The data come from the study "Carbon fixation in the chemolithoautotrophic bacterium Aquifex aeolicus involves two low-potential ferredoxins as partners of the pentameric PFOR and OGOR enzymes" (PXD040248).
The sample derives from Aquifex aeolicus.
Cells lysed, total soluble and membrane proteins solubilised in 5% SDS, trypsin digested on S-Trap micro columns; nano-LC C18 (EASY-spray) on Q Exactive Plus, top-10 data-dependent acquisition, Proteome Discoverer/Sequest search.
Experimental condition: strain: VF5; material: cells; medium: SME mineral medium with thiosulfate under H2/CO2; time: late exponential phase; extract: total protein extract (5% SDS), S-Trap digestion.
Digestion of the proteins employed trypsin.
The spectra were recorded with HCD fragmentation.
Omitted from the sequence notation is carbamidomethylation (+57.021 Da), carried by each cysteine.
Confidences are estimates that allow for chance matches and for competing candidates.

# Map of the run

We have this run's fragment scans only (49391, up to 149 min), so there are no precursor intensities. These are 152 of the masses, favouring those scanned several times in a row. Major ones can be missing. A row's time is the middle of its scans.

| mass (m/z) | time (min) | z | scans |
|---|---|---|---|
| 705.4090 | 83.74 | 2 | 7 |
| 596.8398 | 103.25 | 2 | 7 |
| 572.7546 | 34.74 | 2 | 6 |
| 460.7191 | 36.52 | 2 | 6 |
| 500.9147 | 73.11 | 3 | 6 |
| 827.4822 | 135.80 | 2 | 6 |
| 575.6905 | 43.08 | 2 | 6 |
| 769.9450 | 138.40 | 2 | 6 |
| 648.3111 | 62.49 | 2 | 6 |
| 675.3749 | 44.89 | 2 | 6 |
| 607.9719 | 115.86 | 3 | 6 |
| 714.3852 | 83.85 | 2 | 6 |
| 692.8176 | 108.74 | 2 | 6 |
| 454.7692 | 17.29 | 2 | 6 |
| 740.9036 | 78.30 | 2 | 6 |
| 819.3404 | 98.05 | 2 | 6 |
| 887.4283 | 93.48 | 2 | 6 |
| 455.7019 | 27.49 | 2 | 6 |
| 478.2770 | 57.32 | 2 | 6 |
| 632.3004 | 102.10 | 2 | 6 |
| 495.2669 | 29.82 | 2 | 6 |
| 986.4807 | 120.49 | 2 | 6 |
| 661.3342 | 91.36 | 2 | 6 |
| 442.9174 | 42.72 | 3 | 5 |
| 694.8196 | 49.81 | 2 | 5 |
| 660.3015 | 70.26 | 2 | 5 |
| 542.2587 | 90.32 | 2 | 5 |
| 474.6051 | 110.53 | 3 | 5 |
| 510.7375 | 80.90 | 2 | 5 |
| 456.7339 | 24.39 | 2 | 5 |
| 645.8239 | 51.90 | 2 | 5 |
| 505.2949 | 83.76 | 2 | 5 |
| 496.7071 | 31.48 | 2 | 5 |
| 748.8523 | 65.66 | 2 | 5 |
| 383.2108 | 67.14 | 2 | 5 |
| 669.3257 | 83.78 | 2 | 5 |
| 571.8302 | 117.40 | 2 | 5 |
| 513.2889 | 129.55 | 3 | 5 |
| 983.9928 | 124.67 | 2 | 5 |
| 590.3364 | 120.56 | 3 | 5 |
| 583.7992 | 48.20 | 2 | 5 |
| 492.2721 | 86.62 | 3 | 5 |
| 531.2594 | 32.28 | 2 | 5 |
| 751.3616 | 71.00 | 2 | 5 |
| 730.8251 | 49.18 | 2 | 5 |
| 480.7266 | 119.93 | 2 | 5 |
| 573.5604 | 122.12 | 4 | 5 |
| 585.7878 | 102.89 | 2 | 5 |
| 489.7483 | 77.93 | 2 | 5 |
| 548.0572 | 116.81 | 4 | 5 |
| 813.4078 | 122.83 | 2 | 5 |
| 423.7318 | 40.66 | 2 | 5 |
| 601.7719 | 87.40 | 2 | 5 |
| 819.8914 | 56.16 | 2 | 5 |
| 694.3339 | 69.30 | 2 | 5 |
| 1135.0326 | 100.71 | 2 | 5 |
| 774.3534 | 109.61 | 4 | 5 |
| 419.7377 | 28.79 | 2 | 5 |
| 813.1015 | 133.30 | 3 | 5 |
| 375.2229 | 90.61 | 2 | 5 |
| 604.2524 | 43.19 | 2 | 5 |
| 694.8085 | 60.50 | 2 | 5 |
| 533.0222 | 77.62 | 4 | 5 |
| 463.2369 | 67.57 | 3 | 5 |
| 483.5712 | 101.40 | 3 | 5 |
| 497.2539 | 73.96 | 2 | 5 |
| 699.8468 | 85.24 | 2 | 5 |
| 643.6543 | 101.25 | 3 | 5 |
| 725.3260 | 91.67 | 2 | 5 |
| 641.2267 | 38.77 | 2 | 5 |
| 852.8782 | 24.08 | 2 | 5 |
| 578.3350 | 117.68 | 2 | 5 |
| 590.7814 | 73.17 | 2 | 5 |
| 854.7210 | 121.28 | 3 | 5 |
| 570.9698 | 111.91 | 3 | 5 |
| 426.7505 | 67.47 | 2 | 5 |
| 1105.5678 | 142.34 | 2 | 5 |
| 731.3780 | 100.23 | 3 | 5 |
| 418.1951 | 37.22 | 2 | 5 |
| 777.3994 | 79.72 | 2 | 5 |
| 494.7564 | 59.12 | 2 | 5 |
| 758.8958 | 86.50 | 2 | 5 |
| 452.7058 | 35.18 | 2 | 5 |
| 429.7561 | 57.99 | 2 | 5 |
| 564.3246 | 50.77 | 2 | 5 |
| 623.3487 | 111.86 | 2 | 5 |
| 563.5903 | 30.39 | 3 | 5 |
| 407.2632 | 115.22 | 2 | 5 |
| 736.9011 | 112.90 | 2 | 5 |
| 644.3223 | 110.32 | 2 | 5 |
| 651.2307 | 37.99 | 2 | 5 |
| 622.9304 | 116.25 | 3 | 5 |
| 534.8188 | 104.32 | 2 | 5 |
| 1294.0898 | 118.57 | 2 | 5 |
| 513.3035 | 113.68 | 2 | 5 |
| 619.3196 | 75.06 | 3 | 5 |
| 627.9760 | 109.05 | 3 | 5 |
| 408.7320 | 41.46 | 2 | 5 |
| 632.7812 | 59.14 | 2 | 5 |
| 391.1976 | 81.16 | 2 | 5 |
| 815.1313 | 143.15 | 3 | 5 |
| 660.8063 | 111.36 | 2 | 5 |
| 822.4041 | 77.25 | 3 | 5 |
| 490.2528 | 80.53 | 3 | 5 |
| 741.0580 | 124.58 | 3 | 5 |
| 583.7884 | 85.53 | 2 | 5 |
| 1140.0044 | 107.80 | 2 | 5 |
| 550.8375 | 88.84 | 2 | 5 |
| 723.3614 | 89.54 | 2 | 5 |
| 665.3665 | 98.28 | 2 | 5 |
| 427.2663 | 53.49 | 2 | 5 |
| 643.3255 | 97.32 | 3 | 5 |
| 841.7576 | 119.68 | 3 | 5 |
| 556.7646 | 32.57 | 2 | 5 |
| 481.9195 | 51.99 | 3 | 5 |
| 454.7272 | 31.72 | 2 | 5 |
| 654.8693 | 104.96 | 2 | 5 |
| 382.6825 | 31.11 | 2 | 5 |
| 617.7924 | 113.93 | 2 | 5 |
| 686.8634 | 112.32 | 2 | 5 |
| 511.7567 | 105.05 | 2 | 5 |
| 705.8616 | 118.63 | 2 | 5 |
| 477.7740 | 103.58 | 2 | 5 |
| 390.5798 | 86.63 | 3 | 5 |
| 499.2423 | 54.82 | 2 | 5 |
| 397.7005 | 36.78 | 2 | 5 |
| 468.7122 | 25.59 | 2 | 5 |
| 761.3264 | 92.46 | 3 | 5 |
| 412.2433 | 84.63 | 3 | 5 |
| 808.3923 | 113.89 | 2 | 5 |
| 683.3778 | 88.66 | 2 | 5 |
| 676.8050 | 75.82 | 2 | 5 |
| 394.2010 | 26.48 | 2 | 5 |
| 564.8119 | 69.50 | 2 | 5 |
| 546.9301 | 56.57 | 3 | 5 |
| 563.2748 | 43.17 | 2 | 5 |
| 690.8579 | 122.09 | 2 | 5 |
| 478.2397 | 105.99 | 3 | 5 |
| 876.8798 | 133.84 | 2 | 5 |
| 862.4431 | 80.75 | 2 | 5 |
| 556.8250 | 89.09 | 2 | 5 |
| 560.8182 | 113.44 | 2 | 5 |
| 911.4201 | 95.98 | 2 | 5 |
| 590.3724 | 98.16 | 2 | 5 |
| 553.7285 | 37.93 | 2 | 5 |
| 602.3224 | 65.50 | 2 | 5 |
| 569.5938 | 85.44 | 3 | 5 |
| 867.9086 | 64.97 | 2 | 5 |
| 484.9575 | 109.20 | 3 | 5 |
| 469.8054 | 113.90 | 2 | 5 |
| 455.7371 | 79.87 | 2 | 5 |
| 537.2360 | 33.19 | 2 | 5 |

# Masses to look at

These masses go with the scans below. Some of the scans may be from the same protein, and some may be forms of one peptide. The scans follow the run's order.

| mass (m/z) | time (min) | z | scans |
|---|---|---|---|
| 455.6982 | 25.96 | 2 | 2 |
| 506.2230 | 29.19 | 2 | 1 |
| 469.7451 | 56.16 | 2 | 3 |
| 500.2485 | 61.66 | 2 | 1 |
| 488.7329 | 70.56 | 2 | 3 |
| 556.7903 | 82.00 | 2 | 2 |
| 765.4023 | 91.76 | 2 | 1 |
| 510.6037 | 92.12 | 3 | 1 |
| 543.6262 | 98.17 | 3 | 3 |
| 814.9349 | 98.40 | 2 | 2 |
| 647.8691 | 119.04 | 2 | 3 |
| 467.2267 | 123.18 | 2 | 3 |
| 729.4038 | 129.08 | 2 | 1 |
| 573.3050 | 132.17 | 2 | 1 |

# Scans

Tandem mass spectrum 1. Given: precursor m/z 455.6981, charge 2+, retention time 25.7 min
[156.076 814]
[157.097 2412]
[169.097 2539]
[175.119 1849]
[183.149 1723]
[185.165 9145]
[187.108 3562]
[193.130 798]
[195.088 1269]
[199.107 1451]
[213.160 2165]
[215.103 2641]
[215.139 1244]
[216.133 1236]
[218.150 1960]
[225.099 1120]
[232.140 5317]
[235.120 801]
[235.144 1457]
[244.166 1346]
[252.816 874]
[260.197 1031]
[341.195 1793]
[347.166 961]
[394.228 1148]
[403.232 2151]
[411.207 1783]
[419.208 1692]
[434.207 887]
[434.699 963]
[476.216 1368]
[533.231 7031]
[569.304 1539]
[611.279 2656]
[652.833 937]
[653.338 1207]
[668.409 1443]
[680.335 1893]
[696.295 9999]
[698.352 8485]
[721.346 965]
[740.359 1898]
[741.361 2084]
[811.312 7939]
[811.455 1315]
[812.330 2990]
Proposed sequence: VDYGEDGR
Confidence: confident
Ion assignments: y1+ at 175.12; a2+ at 187.11; b2+ at 215.10; y2+ at 232.14; y3+ at 347.17; y5+ at 533.23; y6+ at 696.30

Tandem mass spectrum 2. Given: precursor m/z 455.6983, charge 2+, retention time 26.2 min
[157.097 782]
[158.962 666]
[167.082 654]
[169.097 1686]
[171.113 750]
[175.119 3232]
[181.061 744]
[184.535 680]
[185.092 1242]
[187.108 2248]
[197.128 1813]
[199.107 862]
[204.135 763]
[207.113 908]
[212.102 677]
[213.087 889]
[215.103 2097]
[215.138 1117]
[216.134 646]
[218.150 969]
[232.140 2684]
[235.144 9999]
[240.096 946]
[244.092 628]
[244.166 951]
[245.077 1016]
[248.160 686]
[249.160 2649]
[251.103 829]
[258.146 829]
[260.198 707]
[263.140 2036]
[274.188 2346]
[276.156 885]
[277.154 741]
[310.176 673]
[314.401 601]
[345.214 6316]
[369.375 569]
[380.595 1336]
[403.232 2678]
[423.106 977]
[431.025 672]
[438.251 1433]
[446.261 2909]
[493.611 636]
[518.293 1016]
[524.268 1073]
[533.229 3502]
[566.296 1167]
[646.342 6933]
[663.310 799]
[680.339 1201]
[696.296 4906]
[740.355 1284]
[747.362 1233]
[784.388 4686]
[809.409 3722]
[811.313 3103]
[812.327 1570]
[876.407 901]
Same precursor as scan 1 and at about the same time. The peaks in common include scan 1's b2+, y1+, y2+, y5+ and y6+.
Proposed sequence: VDYGEDGR
Confidence: confident
Ion assignments: y1+ at 175.12; a2+ at 187.11; b2+ at 215.10; y2+ at 232.14; y5+ at 533.23; y6+ at 696.30; y7+ at 811.31

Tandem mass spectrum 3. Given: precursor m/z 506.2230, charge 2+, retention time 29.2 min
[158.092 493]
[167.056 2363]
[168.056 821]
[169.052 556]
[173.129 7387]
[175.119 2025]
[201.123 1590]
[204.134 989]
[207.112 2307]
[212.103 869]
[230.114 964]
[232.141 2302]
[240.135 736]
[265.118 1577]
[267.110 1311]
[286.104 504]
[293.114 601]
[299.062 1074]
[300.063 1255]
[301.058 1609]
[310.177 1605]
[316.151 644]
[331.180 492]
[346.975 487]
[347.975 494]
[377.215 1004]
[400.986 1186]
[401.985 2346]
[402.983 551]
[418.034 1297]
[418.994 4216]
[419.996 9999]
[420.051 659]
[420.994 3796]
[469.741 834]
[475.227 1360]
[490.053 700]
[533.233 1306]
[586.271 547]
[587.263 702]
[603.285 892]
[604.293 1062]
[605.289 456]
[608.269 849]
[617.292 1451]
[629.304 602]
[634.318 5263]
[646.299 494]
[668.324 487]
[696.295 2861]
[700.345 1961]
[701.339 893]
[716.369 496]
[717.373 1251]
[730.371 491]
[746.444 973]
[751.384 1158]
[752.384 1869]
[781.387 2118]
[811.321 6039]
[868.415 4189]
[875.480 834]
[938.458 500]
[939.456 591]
Against scan 2, this peptide measures about 101.05 Da heavier. Shared peaks include scan 2's y1+, y2+, y5+, y6+ and y7+. Moved by the same mass: that scan's b2+ to 316.15 (b3+ here).
Proposed sequence: TVDYGEDGR
Confidence: confident
Ion assignments: y1-NH3+ at 158.09; a2+ at 173.13; y1+ at 175.12; b2+ at 201.12; y2+ at 232.14; b3+ at 316.15; y5+ at 533.23; y6+ at 696.30; y7+ at 811.32

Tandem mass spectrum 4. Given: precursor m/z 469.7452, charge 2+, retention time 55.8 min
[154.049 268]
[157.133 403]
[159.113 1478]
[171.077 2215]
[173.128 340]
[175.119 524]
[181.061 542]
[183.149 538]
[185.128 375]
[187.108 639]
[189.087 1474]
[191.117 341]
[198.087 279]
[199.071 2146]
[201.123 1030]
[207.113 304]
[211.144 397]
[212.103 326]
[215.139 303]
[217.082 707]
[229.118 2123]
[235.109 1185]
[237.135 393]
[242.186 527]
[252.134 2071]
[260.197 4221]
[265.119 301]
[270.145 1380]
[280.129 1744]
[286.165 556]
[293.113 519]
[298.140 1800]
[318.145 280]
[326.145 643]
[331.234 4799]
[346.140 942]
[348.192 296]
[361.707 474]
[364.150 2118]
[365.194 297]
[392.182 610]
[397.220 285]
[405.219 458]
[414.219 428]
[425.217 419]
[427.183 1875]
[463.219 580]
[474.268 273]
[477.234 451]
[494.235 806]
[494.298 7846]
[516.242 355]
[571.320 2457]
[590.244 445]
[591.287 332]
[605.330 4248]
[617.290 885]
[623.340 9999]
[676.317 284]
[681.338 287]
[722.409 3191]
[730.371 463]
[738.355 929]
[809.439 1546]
Proposed sequence: ESVEYALK
Confidence: confident
Ion assignments: int. AL-CO at 157.13; int. SV-CO at 159.11; int. AL at 185.13; int. SV at 187.11; a2+ at 189.09; b2-H2O+ at 199.07; int. VE-CO at 201.12; int. YA-CO at 207.11; b2+ at 217.08; int. VE at 229.12; int. YA at 235.11; y2-H2O+ at 242.19; y2+ at 260.20; int. EY-CO at 265.12; int. EY at 293.11; b3-H2O+ at 298.14; y3+ at 331.23; int. EYA-H2O at 346.14; int. YAL at 348.19; y6++ at 361.71; int. EYA at 364.15; int. VEY at 392.18; b4-H2O+ at 427.18; int. VEYA at 463.22; int. EYAL at 477.23; y4+ at 494.30; b5-H2O+ at 590.24; y5-H2O+ at 605.33; y5+ at 623.34; y6+ at 722.41; y7+ at 809.44

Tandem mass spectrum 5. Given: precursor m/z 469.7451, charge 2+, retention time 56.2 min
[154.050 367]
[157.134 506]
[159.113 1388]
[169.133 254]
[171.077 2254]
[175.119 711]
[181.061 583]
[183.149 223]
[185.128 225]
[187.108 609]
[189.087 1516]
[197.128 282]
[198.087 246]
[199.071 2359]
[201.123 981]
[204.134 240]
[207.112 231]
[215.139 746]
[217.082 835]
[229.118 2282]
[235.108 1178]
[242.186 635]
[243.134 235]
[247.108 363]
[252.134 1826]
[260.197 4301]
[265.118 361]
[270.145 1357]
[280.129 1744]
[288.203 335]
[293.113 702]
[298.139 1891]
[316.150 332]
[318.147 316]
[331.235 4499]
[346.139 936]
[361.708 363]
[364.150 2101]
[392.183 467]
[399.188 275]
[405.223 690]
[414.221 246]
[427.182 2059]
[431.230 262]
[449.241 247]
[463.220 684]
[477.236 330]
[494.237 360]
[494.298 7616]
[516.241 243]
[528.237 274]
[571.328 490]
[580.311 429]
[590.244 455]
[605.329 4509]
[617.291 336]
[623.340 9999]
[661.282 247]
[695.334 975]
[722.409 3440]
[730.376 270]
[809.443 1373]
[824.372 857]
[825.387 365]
The same precursor as scan 4 and at about the same time. Shared peaks include that scan's b2+, y2+, y3+, y4+, y5+, y6+, y6++ and y7+.
Proposed sequence: ESVEYALK
Confidence: confident
Ion assignments: int. AL-CO at 157.13; int. SV-CO at 159.11; int. AL at 185.13; int. SV at 187.11; a2+ at 189.09; b2-H2O+ at 199.07; int. VE-CO at 201.12; int. YA-CO at 207.11; b2+ at 217.08; int. VE at 229.12; int. YA at 235.11; y2-H2O+ at 242.19; y2+ at 260.20; int. EY-CO at 265.12; int. EY at 293.11; b3-H2O+ at 298.14; b3+ at 316.15; y3+ at 331.24; int. EYA-H2O at 346.14; y6++ at 361.71; int. EYA at 364.15; int. VEY at 392.18; y7++ at 405.22; b4-H2O+ at 427.18; int. VEYA at 463.22; int. EYAL at 477.24; y4+ at 494.30; b5-H2O+ at 590.24; y5-H2O+ at 605.33; y5+ at 623.34; b6-H2O+ at 661.28; y6+ at 722.41; y7+ at 809.44

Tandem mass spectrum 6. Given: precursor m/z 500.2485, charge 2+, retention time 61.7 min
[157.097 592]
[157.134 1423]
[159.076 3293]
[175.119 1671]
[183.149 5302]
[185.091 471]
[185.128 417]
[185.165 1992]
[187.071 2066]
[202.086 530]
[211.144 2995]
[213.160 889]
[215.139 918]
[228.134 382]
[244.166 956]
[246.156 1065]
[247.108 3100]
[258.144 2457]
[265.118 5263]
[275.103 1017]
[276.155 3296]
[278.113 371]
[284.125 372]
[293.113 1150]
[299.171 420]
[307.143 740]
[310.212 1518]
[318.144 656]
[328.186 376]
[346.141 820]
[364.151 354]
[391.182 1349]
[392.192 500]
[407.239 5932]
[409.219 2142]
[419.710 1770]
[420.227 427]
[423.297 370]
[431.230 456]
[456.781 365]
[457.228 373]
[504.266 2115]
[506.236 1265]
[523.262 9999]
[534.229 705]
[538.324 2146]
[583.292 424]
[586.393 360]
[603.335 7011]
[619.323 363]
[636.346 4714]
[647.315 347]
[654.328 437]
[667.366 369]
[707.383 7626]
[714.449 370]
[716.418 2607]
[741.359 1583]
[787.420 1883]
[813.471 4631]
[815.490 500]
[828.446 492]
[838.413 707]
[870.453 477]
Proposed sequence: EYAINYAR
Confidence: confident
Ion assignments: y1+ at 175.12; y2+ at 246.16; a2+ at 265.12; b2-H2O+ at 275.10; b2+ at 293.11; int. AIN at 299.17; b3-H2O+ at 346.14; b3+ at 364.15; y3-NH3+ at 392.19; y3+ at 409.22; y4-NH3+ at 506.24; y4+ at 523.26; y5-NH3+ at 619.32; y5+ at 636.35; y6+ at 707.38; y7+ at 870.45

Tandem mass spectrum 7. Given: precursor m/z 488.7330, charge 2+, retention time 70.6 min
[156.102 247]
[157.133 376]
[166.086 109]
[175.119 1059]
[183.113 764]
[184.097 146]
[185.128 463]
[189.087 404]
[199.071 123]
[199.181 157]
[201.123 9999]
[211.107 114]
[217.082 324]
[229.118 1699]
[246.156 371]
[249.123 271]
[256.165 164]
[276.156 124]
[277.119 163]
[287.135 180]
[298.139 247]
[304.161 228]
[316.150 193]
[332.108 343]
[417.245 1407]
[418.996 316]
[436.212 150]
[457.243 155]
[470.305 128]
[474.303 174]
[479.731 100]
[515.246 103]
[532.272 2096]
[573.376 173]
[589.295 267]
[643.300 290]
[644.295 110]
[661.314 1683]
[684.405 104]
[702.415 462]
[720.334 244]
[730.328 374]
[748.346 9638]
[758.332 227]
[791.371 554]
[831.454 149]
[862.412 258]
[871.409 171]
Proposed sequence: DLSEDLER
Confidence: confident
Ion assignments: y1+ at 175.12; int. SE-CO at 189.09; int. SE-H2O at 199.07; a2+ at 201.12; b2-H2O+ at 211.11; int. SE at 217.08; b2+ at 229.12; y2-NH3+ at 287.14; b3-H2O+ at 298.14; y2+ at 304.16; b3+ at 316.15; int. SED at 332.11; y3+ at 417.25; p-H2O++ at 479.73; y4-NH3+ at 515.25; y4+ at 532.27; y5-H2O+ at 643.30; y5+ at 661.31; y6+ at 748.35

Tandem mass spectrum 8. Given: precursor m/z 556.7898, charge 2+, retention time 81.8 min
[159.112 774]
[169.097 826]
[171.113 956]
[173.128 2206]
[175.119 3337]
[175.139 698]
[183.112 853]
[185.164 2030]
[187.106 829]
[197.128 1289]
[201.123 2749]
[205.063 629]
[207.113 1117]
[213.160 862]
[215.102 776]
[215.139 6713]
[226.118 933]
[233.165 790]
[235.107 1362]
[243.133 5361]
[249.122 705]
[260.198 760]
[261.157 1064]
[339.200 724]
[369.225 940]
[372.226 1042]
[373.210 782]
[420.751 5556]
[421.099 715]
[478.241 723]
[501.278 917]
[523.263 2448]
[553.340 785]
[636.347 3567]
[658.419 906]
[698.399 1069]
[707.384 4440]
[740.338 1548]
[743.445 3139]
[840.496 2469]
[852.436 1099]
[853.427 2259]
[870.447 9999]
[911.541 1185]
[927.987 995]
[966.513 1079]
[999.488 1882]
Compared with scan 6, the neutral mass is about 113.08 Da heavier. Shared peaks include that scan's y1+, y4+, y5+, y6+ and y7+.
Proposed sequence: LEYAINYAR
Confidence: confident
Ion assignments: y1+ at 175.12; int. YA-CO at 207.11; a2+ at 215.14; int. YA at 235.11; b2+ at 243.13; y4+ at 523.26; y5+ at 636.35; y6+ at 707.38; y7-NH3+ at 853.43; y7+ at 870.45; y8+ at 999.49

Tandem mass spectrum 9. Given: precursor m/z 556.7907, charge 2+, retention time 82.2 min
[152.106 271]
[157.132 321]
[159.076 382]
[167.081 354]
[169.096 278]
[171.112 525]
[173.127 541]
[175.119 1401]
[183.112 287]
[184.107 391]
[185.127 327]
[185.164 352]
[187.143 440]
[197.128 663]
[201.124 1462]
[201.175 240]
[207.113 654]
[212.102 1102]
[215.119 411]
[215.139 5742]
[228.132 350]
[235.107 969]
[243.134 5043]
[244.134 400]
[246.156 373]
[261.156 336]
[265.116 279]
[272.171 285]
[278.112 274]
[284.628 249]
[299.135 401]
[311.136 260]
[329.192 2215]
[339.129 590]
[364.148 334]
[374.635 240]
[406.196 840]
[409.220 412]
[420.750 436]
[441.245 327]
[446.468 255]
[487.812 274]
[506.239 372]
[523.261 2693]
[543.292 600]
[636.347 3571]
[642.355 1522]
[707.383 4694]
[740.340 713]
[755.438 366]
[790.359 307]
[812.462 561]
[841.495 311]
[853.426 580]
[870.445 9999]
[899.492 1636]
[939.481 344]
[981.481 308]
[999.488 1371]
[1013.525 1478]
The same precursor as scan 8 and at about the same time. The peaks in common include that scan's b2+, y1+, y4+, y5+, y6+, y7+ and y8+.
Proposed sequence: LEYAINYAR
Confidence: confident
Ion assignments: int. AI-CO at 157.13; y1+ at 175.12; int. AI at 185.13; int. YA-CO at 207.11; a2+ at 215.14; int. IN at 228.13; int. YA at 235.11; b2+ at 243.13; y2+ at 246.16; int. NY at 278.11; int. EYA at 364.15; b3+ at 406.20; y3+ at 409.22; y4-NH3+ at 506.24; y4+ at 523.26; y5+ at 636.35; y6+ at 707.38; y7-NH3+ at 853.43; y7+ at 870.45; y8-H2O+ at 981.48; y8+ at 999.49

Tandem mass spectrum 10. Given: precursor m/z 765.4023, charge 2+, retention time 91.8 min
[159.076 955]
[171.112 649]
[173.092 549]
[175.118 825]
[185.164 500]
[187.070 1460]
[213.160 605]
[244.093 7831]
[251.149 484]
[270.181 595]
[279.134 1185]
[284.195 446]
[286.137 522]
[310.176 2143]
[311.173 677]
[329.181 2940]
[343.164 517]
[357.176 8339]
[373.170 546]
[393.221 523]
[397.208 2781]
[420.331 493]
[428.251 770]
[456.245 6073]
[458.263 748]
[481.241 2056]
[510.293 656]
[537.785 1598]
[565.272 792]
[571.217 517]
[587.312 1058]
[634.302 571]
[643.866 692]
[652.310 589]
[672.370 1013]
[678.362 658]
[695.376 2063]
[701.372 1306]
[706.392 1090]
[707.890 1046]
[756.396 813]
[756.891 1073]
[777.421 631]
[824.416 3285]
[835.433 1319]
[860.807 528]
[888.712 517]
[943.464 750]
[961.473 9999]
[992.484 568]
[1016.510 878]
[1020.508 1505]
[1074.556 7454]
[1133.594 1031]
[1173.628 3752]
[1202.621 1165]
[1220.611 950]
Proposed sequence: DAGLVIHEGQLSYK
Confidence: confident
Ion assignments: a2+ at 159.08; int. GL at 171.11; int. LV-CO at 185.16; b2+ at 187.07; int. LV at 213.16; b3+ at 244.09; int. IH at 251.15; int. GLV at 270.18; y2+ at 310.18; a4+ at 329.18; b4+ at 357.18; y3+ at 397.21; a5+ at 428.25; b5+ at 456.25; y8++ at 481.24; y4+ at 510.29; y9++ at 537.79; y10++ at 587.31; y11++ at 643.87; y12++ at 672.37; y6+ at 695.38; b7+ at 706.39; y13++ at 707.89; p-H2O++ at 756.40; p-NH3++ at 756.89; y7+ at 824.42; b8+ at 835.43; y8-H2O+ at 943.46; y8+ at 961.47; b10+ at 1020.51; y9+ at 1074.56; b11+ at 1133.59; y10+ at 1173.63; b12-H2O+ at 1202.62

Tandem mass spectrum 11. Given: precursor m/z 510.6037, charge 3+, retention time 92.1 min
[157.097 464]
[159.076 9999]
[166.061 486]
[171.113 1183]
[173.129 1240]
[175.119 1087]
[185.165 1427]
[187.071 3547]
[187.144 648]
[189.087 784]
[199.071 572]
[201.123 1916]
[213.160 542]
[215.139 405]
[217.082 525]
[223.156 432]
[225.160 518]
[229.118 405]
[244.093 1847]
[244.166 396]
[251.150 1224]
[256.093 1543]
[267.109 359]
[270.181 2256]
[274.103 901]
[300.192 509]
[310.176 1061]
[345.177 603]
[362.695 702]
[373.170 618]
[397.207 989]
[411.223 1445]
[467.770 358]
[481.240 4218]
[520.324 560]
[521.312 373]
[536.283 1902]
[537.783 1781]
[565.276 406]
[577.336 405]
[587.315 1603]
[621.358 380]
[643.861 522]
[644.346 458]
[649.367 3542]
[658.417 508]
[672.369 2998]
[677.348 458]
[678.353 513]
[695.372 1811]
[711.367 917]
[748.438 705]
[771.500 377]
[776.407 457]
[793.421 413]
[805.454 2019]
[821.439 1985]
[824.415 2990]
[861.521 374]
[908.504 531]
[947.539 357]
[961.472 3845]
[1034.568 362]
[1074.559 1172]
The same neutral mass as scan 10, at another charge and at about the same time. The peaks in common include scan 10's y7+, y8+, y8++, y9+, y9++, y10++, y11++ and y12++.
Proposed sequence: DAGLVIHEGQLSYK
Confidence: confident
Ion assignments: a2+ at 159.08; int. GL at 171.11; int. LS-CO at 173.13; int. LV-CO at 185.17; b2+ at 187.07; int. LS at 201.12; int. LV at 213.16; int. IH-CO at 223.16; b3+ at 244.09; int. IH at 251.15; int. HE at 267.11; int. GLV at 270.18; y2+ at 310.18; y3+ at 397.21; y8++ at 481.24; y9++ at 537.78; y10++ at 587.32; y11++ at 643.86; y12++ at 672.37; y6+ at 695.37; y7+ at 824.42; y8+ at 961.47; y9+ at 1074.56

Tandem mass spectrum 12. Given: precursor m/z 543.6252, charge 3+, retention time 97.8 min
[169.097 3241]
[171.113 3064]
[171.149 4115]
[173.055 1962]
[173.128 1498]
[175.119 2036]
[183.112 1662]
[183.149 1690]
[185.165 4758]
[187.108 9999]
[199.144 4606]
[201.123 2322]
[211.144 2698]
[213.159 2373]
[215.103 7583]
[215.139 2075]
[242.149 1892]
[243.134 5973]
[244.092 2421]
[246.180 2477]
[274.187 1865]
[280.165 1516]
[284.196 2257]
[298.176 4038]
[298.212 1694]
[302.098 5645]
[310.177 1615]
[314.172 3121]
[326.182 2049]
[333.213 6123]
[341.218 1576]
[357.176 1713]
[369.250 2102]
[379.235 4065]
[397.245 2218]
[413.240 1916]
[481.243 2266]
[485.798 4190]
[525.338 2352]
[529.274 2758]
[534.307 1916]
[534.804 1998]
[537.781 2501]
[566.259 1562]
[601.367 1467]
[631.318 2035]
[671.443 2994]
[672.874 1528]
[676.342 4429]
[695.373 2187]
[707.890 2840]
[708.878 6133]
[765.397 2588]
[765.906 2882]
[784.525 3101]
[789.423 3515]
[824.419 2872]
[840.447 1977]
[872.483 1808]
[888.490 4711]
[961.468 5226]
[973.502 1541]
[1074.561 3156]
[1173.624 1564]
Compared with scan 10, this peptide measures about 99.06 Da heavier. Recurring here: that scan's y6+, y7+, y8+, y8++, y9+, y9++, y10+ and y13++.
Proposed sequence: VDAGLVIHEGQLSYK
Confidence: confident
Ion assignments: a2+ at 187.11; b2+ at 215.10; int. AGL at 242.15; int. DAG at 244.09; y2+ at 310.18; int. AGLV at 341.22; int. DAGL at 357.18; y8++ at 481.24; y9-NH3++ at 529.27; y9++ at 537.78; y6+ at 695.37; y13++ at 707.89; y14++ at 765.40; y7+ at 824.42; y8+ at 961.47; b10-H2O+ at 973.50; y9+ at 1074.56; y10+ at 1173.62

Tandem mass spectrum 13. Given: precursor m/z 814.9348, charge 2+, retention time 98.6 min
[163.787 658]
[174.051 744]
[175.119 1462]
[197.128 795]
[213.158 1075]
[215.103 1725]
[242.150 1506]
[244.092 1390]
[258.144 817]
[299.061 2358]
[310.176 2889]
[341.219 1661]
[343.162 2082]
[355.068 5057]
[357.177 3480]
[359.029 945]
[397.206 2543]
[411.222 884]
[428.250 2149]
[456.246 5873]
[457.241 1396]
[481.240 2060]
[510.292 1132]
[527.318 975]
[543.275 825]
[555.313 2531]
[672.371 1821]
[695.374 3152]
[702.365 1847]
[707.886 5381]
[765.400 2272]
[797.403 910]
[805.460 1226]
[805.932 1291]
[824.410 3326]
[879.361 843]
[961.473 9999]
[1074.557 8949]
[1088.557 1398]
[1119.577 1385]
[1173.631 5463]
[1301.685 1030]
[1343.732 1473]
The same neutral mass as scan 12, in a different charge state. The peaks in common include scan 12's y6+, y7+, y8+, y8++, y9+, y10+, y13++ and y14++.
Proposed sequence: VDAGLVIHEGQLSYK
Confidence: confident
Ion assignments: int. LV at 213.16; b2+ at 215.10; int. QL at 242.15; int. DAG at 244.09; a3+ at 258.14; y2+ at 310.18; int. AGLV at 341.22; b4+ at 343.16; int. DAGL at 357.18; y3+ at 397.21; a5+ at 428.25; b5+ at 456.25; y8++ at 481.24; y4+ at 510.29; a6+ at 527.32; b6+ at 555.31; y12++ at 672.37; y6+ at 695.37; y13++ at 707.89; y14++ at 765.40; b8+ at 805.46; p-H2O++ at 805.93; y7+ at 824.41; y8+ at 961.47; y9+ at 1074.56; b11+ at 1119.58; y10+ at 1173.63; b13-H2O+ at 1301.69; y12+ at 1343.73

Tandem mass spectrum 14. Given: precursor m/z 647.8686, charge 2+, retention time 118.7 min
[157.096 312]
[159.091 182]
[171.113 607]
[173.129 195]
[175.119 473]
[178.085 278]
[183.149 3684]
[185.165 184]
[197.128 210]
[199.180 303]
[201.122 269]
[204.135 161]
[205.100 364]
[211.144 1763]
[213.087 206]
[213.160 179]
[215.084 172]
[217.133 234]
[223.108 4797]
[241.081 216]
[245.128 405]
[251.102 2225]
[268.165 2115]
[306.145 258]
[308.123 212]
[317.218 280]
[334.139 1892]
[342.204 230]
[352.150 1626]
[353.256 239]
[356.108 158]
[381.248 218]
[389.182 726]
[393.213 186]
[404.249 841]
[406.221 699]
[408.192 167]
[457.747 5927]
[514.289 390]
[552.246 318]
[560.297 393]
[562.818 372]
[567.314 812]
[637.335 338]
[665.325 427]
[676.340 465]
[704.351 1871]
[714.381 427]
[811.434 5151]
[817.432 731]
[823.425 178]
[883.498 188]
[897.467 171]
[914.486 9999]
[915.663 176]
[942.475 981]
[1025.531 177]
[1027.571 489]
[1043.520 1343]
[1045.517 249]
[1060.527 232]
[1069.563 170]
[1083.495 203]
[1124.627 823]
Proposed sequence: GLPLPLGCNVVR
Confidence: confident
Ion assignments: b2+ at 171.11; y1+ at 175.12; int. LP-CO at 183.15; int. LP at 211.14; b3+ at 268.17; a4+ at 353.26; b4+ at 381.25; y8++ at 457.75; y9++ at 514.29; y10++ at 562.82; y6+ at 704.35; y7+ at 817.43; y8-NH3+ at 897.47; y8+ at 914.49; y9+ at 1027.57; y10+ at 1124.63

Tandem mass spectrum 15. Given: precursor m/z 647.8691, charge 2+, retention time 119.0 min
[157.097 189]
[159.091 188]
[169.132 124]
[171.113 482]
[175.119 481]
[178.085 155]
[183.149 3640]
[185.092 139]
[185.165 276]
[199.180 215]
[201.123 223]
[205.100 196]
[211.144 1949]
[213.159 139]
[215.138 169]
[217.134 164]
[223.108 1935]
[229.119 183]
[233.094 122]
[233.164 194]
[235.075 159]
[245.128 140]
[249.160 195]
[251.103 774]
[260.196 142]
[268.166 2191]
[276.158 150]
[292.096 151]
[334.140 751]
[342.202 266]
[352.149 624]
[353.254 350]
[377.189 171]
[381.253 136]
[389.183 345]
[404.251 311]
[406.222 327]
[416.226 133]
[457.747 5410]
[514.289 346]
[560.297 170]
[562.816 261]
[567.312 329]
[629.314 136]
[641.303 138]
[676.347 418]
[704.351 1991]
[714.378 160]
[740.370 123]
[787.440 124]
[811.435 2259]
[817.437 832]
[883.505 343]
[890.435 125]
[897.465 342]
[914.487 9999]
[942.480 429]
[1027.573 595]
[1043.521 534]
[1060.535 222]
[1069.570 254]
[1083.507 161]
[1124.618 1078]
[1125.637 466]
The same precursor as scan 14 and at about the same time. The peaks in common include scan 14's y6+, y7+, y8+, y8++, y9+, y9++, y10+ and y10++.
Proposed sequence: GLPLPLGCNVVR
Confidence: confident
Ion assignments: b2+ at 171.11; y1+ at 175.12; int. LP-CO at 183.15; int. LP at 211.14; b3+ at 268.17; a4+ at 353.25; b4+ at 381.25; y8++ at 457.75; y9++ at 514.29; y10++ at 562.82; int. PLGCNV at 641.30; y6+ at 704.35; y7+ at 817.44; y8-NH3+ at 897.47; y8+ at 914.49; y9+ at 1027.57; y10+ at 1124.62

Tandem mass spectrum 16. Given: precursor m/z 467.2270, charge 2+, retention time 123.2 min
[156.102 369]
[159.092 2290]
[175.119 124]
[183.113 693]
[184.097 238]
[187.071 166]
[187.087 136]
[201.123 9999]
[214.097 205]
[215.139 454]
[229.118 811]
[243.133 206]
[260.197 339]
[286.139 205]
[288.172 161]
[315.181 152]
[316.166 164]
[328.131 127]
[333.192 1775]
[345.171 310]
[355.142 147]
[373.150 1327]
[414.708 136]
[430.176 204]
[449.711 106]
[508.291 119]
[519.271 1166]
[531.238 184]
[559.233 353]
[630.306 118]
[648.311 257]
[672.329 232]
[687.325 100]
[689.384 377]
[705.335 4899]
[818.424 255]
Proposed sequence: DLGEWWK
Confidence: confident
Ion assignments: W immonium at 159.09; int. GE at 187.07; a2+ at 201.12; b2+ at 229.12; b3+ at 286.14; y2-H2O+ at 315.18; y2-NH3+ at 316.17; y2+ at 333.19; int. GEW-H2O at 355.14; int. GEW at 373.15; y3+ at 519.27; int. GEWW at 559.23; y4-H2O+ at 630.31; y4+ at 648.31; y5-H2O+ at 687.33; y5+ at 705.34; y6+ at 818.42

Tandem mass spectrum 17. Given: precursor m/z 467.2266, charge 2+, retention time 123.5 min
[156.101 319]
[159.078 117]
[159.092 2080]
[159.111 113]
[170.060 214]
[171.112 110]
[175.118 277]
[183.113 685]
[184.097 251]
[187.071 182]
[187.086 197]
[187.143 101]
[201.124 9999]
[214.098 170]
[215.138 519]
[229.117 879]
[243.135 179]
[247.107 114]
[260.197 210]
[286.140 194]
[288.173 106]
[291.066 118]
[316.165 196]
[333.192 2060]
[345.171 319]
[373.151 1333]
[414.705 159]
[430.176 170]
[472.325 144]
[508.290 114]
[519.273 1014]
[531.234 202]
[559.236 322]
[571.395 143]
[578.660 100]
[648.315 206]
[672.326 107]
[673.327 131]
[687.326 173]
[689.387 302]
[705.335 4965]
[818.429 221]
The same precursor as scan 16 and at about the same time. Recurring here: scan 16's b2+, b3+, y2+, y3+, y4+ and y5+.
Proposed sequence: DLGEWWK
Confidence: confident
Ion assignments: W immonium at 159.09; int. LG at 171.11; int. GE at 187.07; a2+ at 201.12; b2+ at 229.12; b3+ at 286.14; y2-NH3+ at 316.17; y2+ at 333.19; int. GEW at 373.15; y3+ at 519.27; y4+ at 648.32; y5-H2O+ at 687.33; y5+ at 705.34

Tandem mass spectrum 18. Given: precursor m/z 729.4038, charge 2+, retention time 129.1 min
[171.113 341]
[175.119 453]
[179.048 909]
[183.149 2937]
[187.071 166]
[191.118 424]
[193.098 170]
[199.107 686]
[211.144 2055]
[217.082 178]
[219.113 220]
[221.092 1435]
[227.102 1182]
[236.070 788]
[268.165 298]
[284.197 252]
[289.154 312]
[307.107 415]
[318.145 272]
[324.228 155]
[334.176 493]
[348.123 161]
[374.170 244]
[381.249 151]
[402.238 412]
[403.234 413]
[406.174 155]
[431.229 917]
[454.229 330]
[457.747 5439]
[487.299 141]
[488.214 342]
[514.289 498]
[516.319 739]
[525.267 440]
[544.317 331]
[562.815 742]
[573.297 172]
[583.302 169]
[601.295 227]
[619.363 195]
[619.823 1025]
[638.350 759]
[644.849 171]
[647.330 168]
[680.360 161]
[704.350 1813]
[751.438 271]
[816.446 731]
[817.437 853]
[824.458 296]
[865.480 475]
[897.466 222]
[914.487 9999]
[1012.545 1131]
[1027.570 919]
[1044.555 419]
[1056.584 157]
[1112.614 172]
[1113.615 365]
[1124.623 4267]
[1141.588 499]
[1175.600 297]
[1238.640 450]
Compared with scan 15, this peptide measures about 163.07 Da heavier. The peaks in common include scan 15's y6+, y7+, y8+, y8++, y9+, y9++, y10+ and y10++. Moved by the same mass: that scan's b2+ to 334.18 (b3+ here), b3+ to 431.23 (b4+ here), b4+ to 544.32 (b5+ here).
Proposed sequence: YGLPLPLGCNVVR
Confidence: confident
Ion assignments: int. GL at 171.11; y1+ at 175.12; int. LP-CO at 183.15; a2+ at 193.10; int. LP at 211.14; b2+ at 221.09; int. GLP at 268.17; int. LPL at 324.23; b3+ at 334.18; int. GLPL at 381.25; a4+ at 403.23; b4+ at 431.23; y8++ at 457.75; y4+ at 487.30; y9++ at 514.29; a5+ at 516.32; b5+ at 544.32; y10++ at 562.82; y11++ at 619.36; y5+ at 647.33; y6+ at 704.35; y7+ at 817.44; y8-NH3+ at 897.47; y8+ at 914.49; y9+ at 1027.57; y10+ at 1124.62

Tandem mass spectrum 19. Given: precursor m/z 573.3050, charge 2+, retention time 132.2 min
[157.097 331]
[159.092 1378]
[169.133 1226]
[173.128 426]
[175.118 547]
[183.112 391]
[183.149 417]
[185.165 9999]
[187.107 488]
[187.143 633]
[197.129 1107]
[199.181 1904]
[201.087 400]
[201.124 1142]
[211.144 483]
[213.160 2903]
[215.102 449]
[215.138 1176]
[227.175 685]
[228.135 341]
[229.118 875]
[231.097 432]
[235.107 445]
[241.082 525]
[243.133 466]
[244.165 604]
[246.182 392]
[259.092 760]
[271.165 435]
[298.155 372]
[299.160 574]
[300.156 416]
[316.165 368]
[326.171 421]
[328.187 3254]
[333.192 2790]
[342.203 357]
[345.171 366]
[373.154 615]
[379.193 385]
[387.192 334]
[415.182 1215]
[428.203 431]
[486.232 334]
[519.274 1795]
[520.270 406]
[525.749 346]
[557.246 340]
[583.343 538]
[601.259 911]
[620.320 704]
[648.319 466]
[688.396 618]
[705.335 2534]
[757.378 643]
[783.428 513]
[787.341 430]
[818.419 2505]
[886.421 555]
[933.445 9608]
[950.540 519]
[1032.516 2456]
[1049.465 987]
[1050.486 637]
Compared with scan 16, the neutral mass is about 212.16 Da heavier. Shared peaks include that scan's y2+, y3+, y4+, y5+ and y6+.
Proposed sequence: IVDLGEWWK
Confidence: confident
Ion assignments: W immonium at 159.09; a2+ at 185.17; int. VD-CO at 187.11; int. DL-CO at 201.12; b2+ at 213.16; int. VD at 215.10; int. DL at 229.12; int. LGE at 300.16; y2-NH3+ at 316.17; b3+ at 328.19; y2+ at 333.19; int. DLGE at 415.18; int. LGEW at 486.23; y3+ at 519.27; y4+ at 648.32; y5+ at 705.34; y6+ at 818.42; y7+ at 933.45; y8+ at 1032.52

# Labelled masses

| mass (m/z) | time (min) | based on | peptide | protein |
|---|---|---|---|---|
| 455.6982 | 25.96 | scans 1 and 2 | VDYGEDGR | mqnD |
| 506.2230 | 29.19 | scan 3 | TVDYGEDGR | mqnD |
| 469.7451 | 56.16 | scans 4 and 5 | ESVEYALK | mqnD |
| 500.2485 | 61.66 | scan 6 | EYAINYAR | mqnD |
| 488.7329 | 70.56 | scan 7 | DLSEDLER | mqnD |
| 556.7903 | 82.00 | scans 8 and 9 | LEYAINYAR | mqnD |
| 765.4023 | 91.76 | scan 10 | DAGLVIHEGQLSYK | mqnD |
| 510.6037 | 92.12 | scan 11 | DAGLVIHEGQLSYK | mqnD |
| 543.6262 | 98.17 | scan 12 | VDAGLVIHEGQLSYK | mqnD |
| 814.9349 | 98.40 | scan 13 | VDAGLVIHEGQLSYK | mqnD |
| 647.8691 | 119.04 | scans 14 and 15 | GLPLPLGCNVVR | mqnD |
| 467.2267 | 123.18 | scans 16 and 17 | DLGEWWK | mqnD |
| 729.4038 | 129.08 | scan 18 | YGLPLPLGCNVVR | mqnD |
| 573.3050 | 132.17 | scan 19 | IVDLGEWWK | mqnD |

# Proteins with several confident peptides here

- Scans 1, 2, 3, 4, 5, 6, 7, 8, 9, 10, 11, 12, 13, 14, 15, 16, 17, 18 and 19: 12 peptides of 1,4-dihydroxy-6-naphtoate synthase (mqnD, O66654). These scans cover residues 138-152, 159-167, 170-182, 199-206, 212-228 and 241-249 of its 279 residues.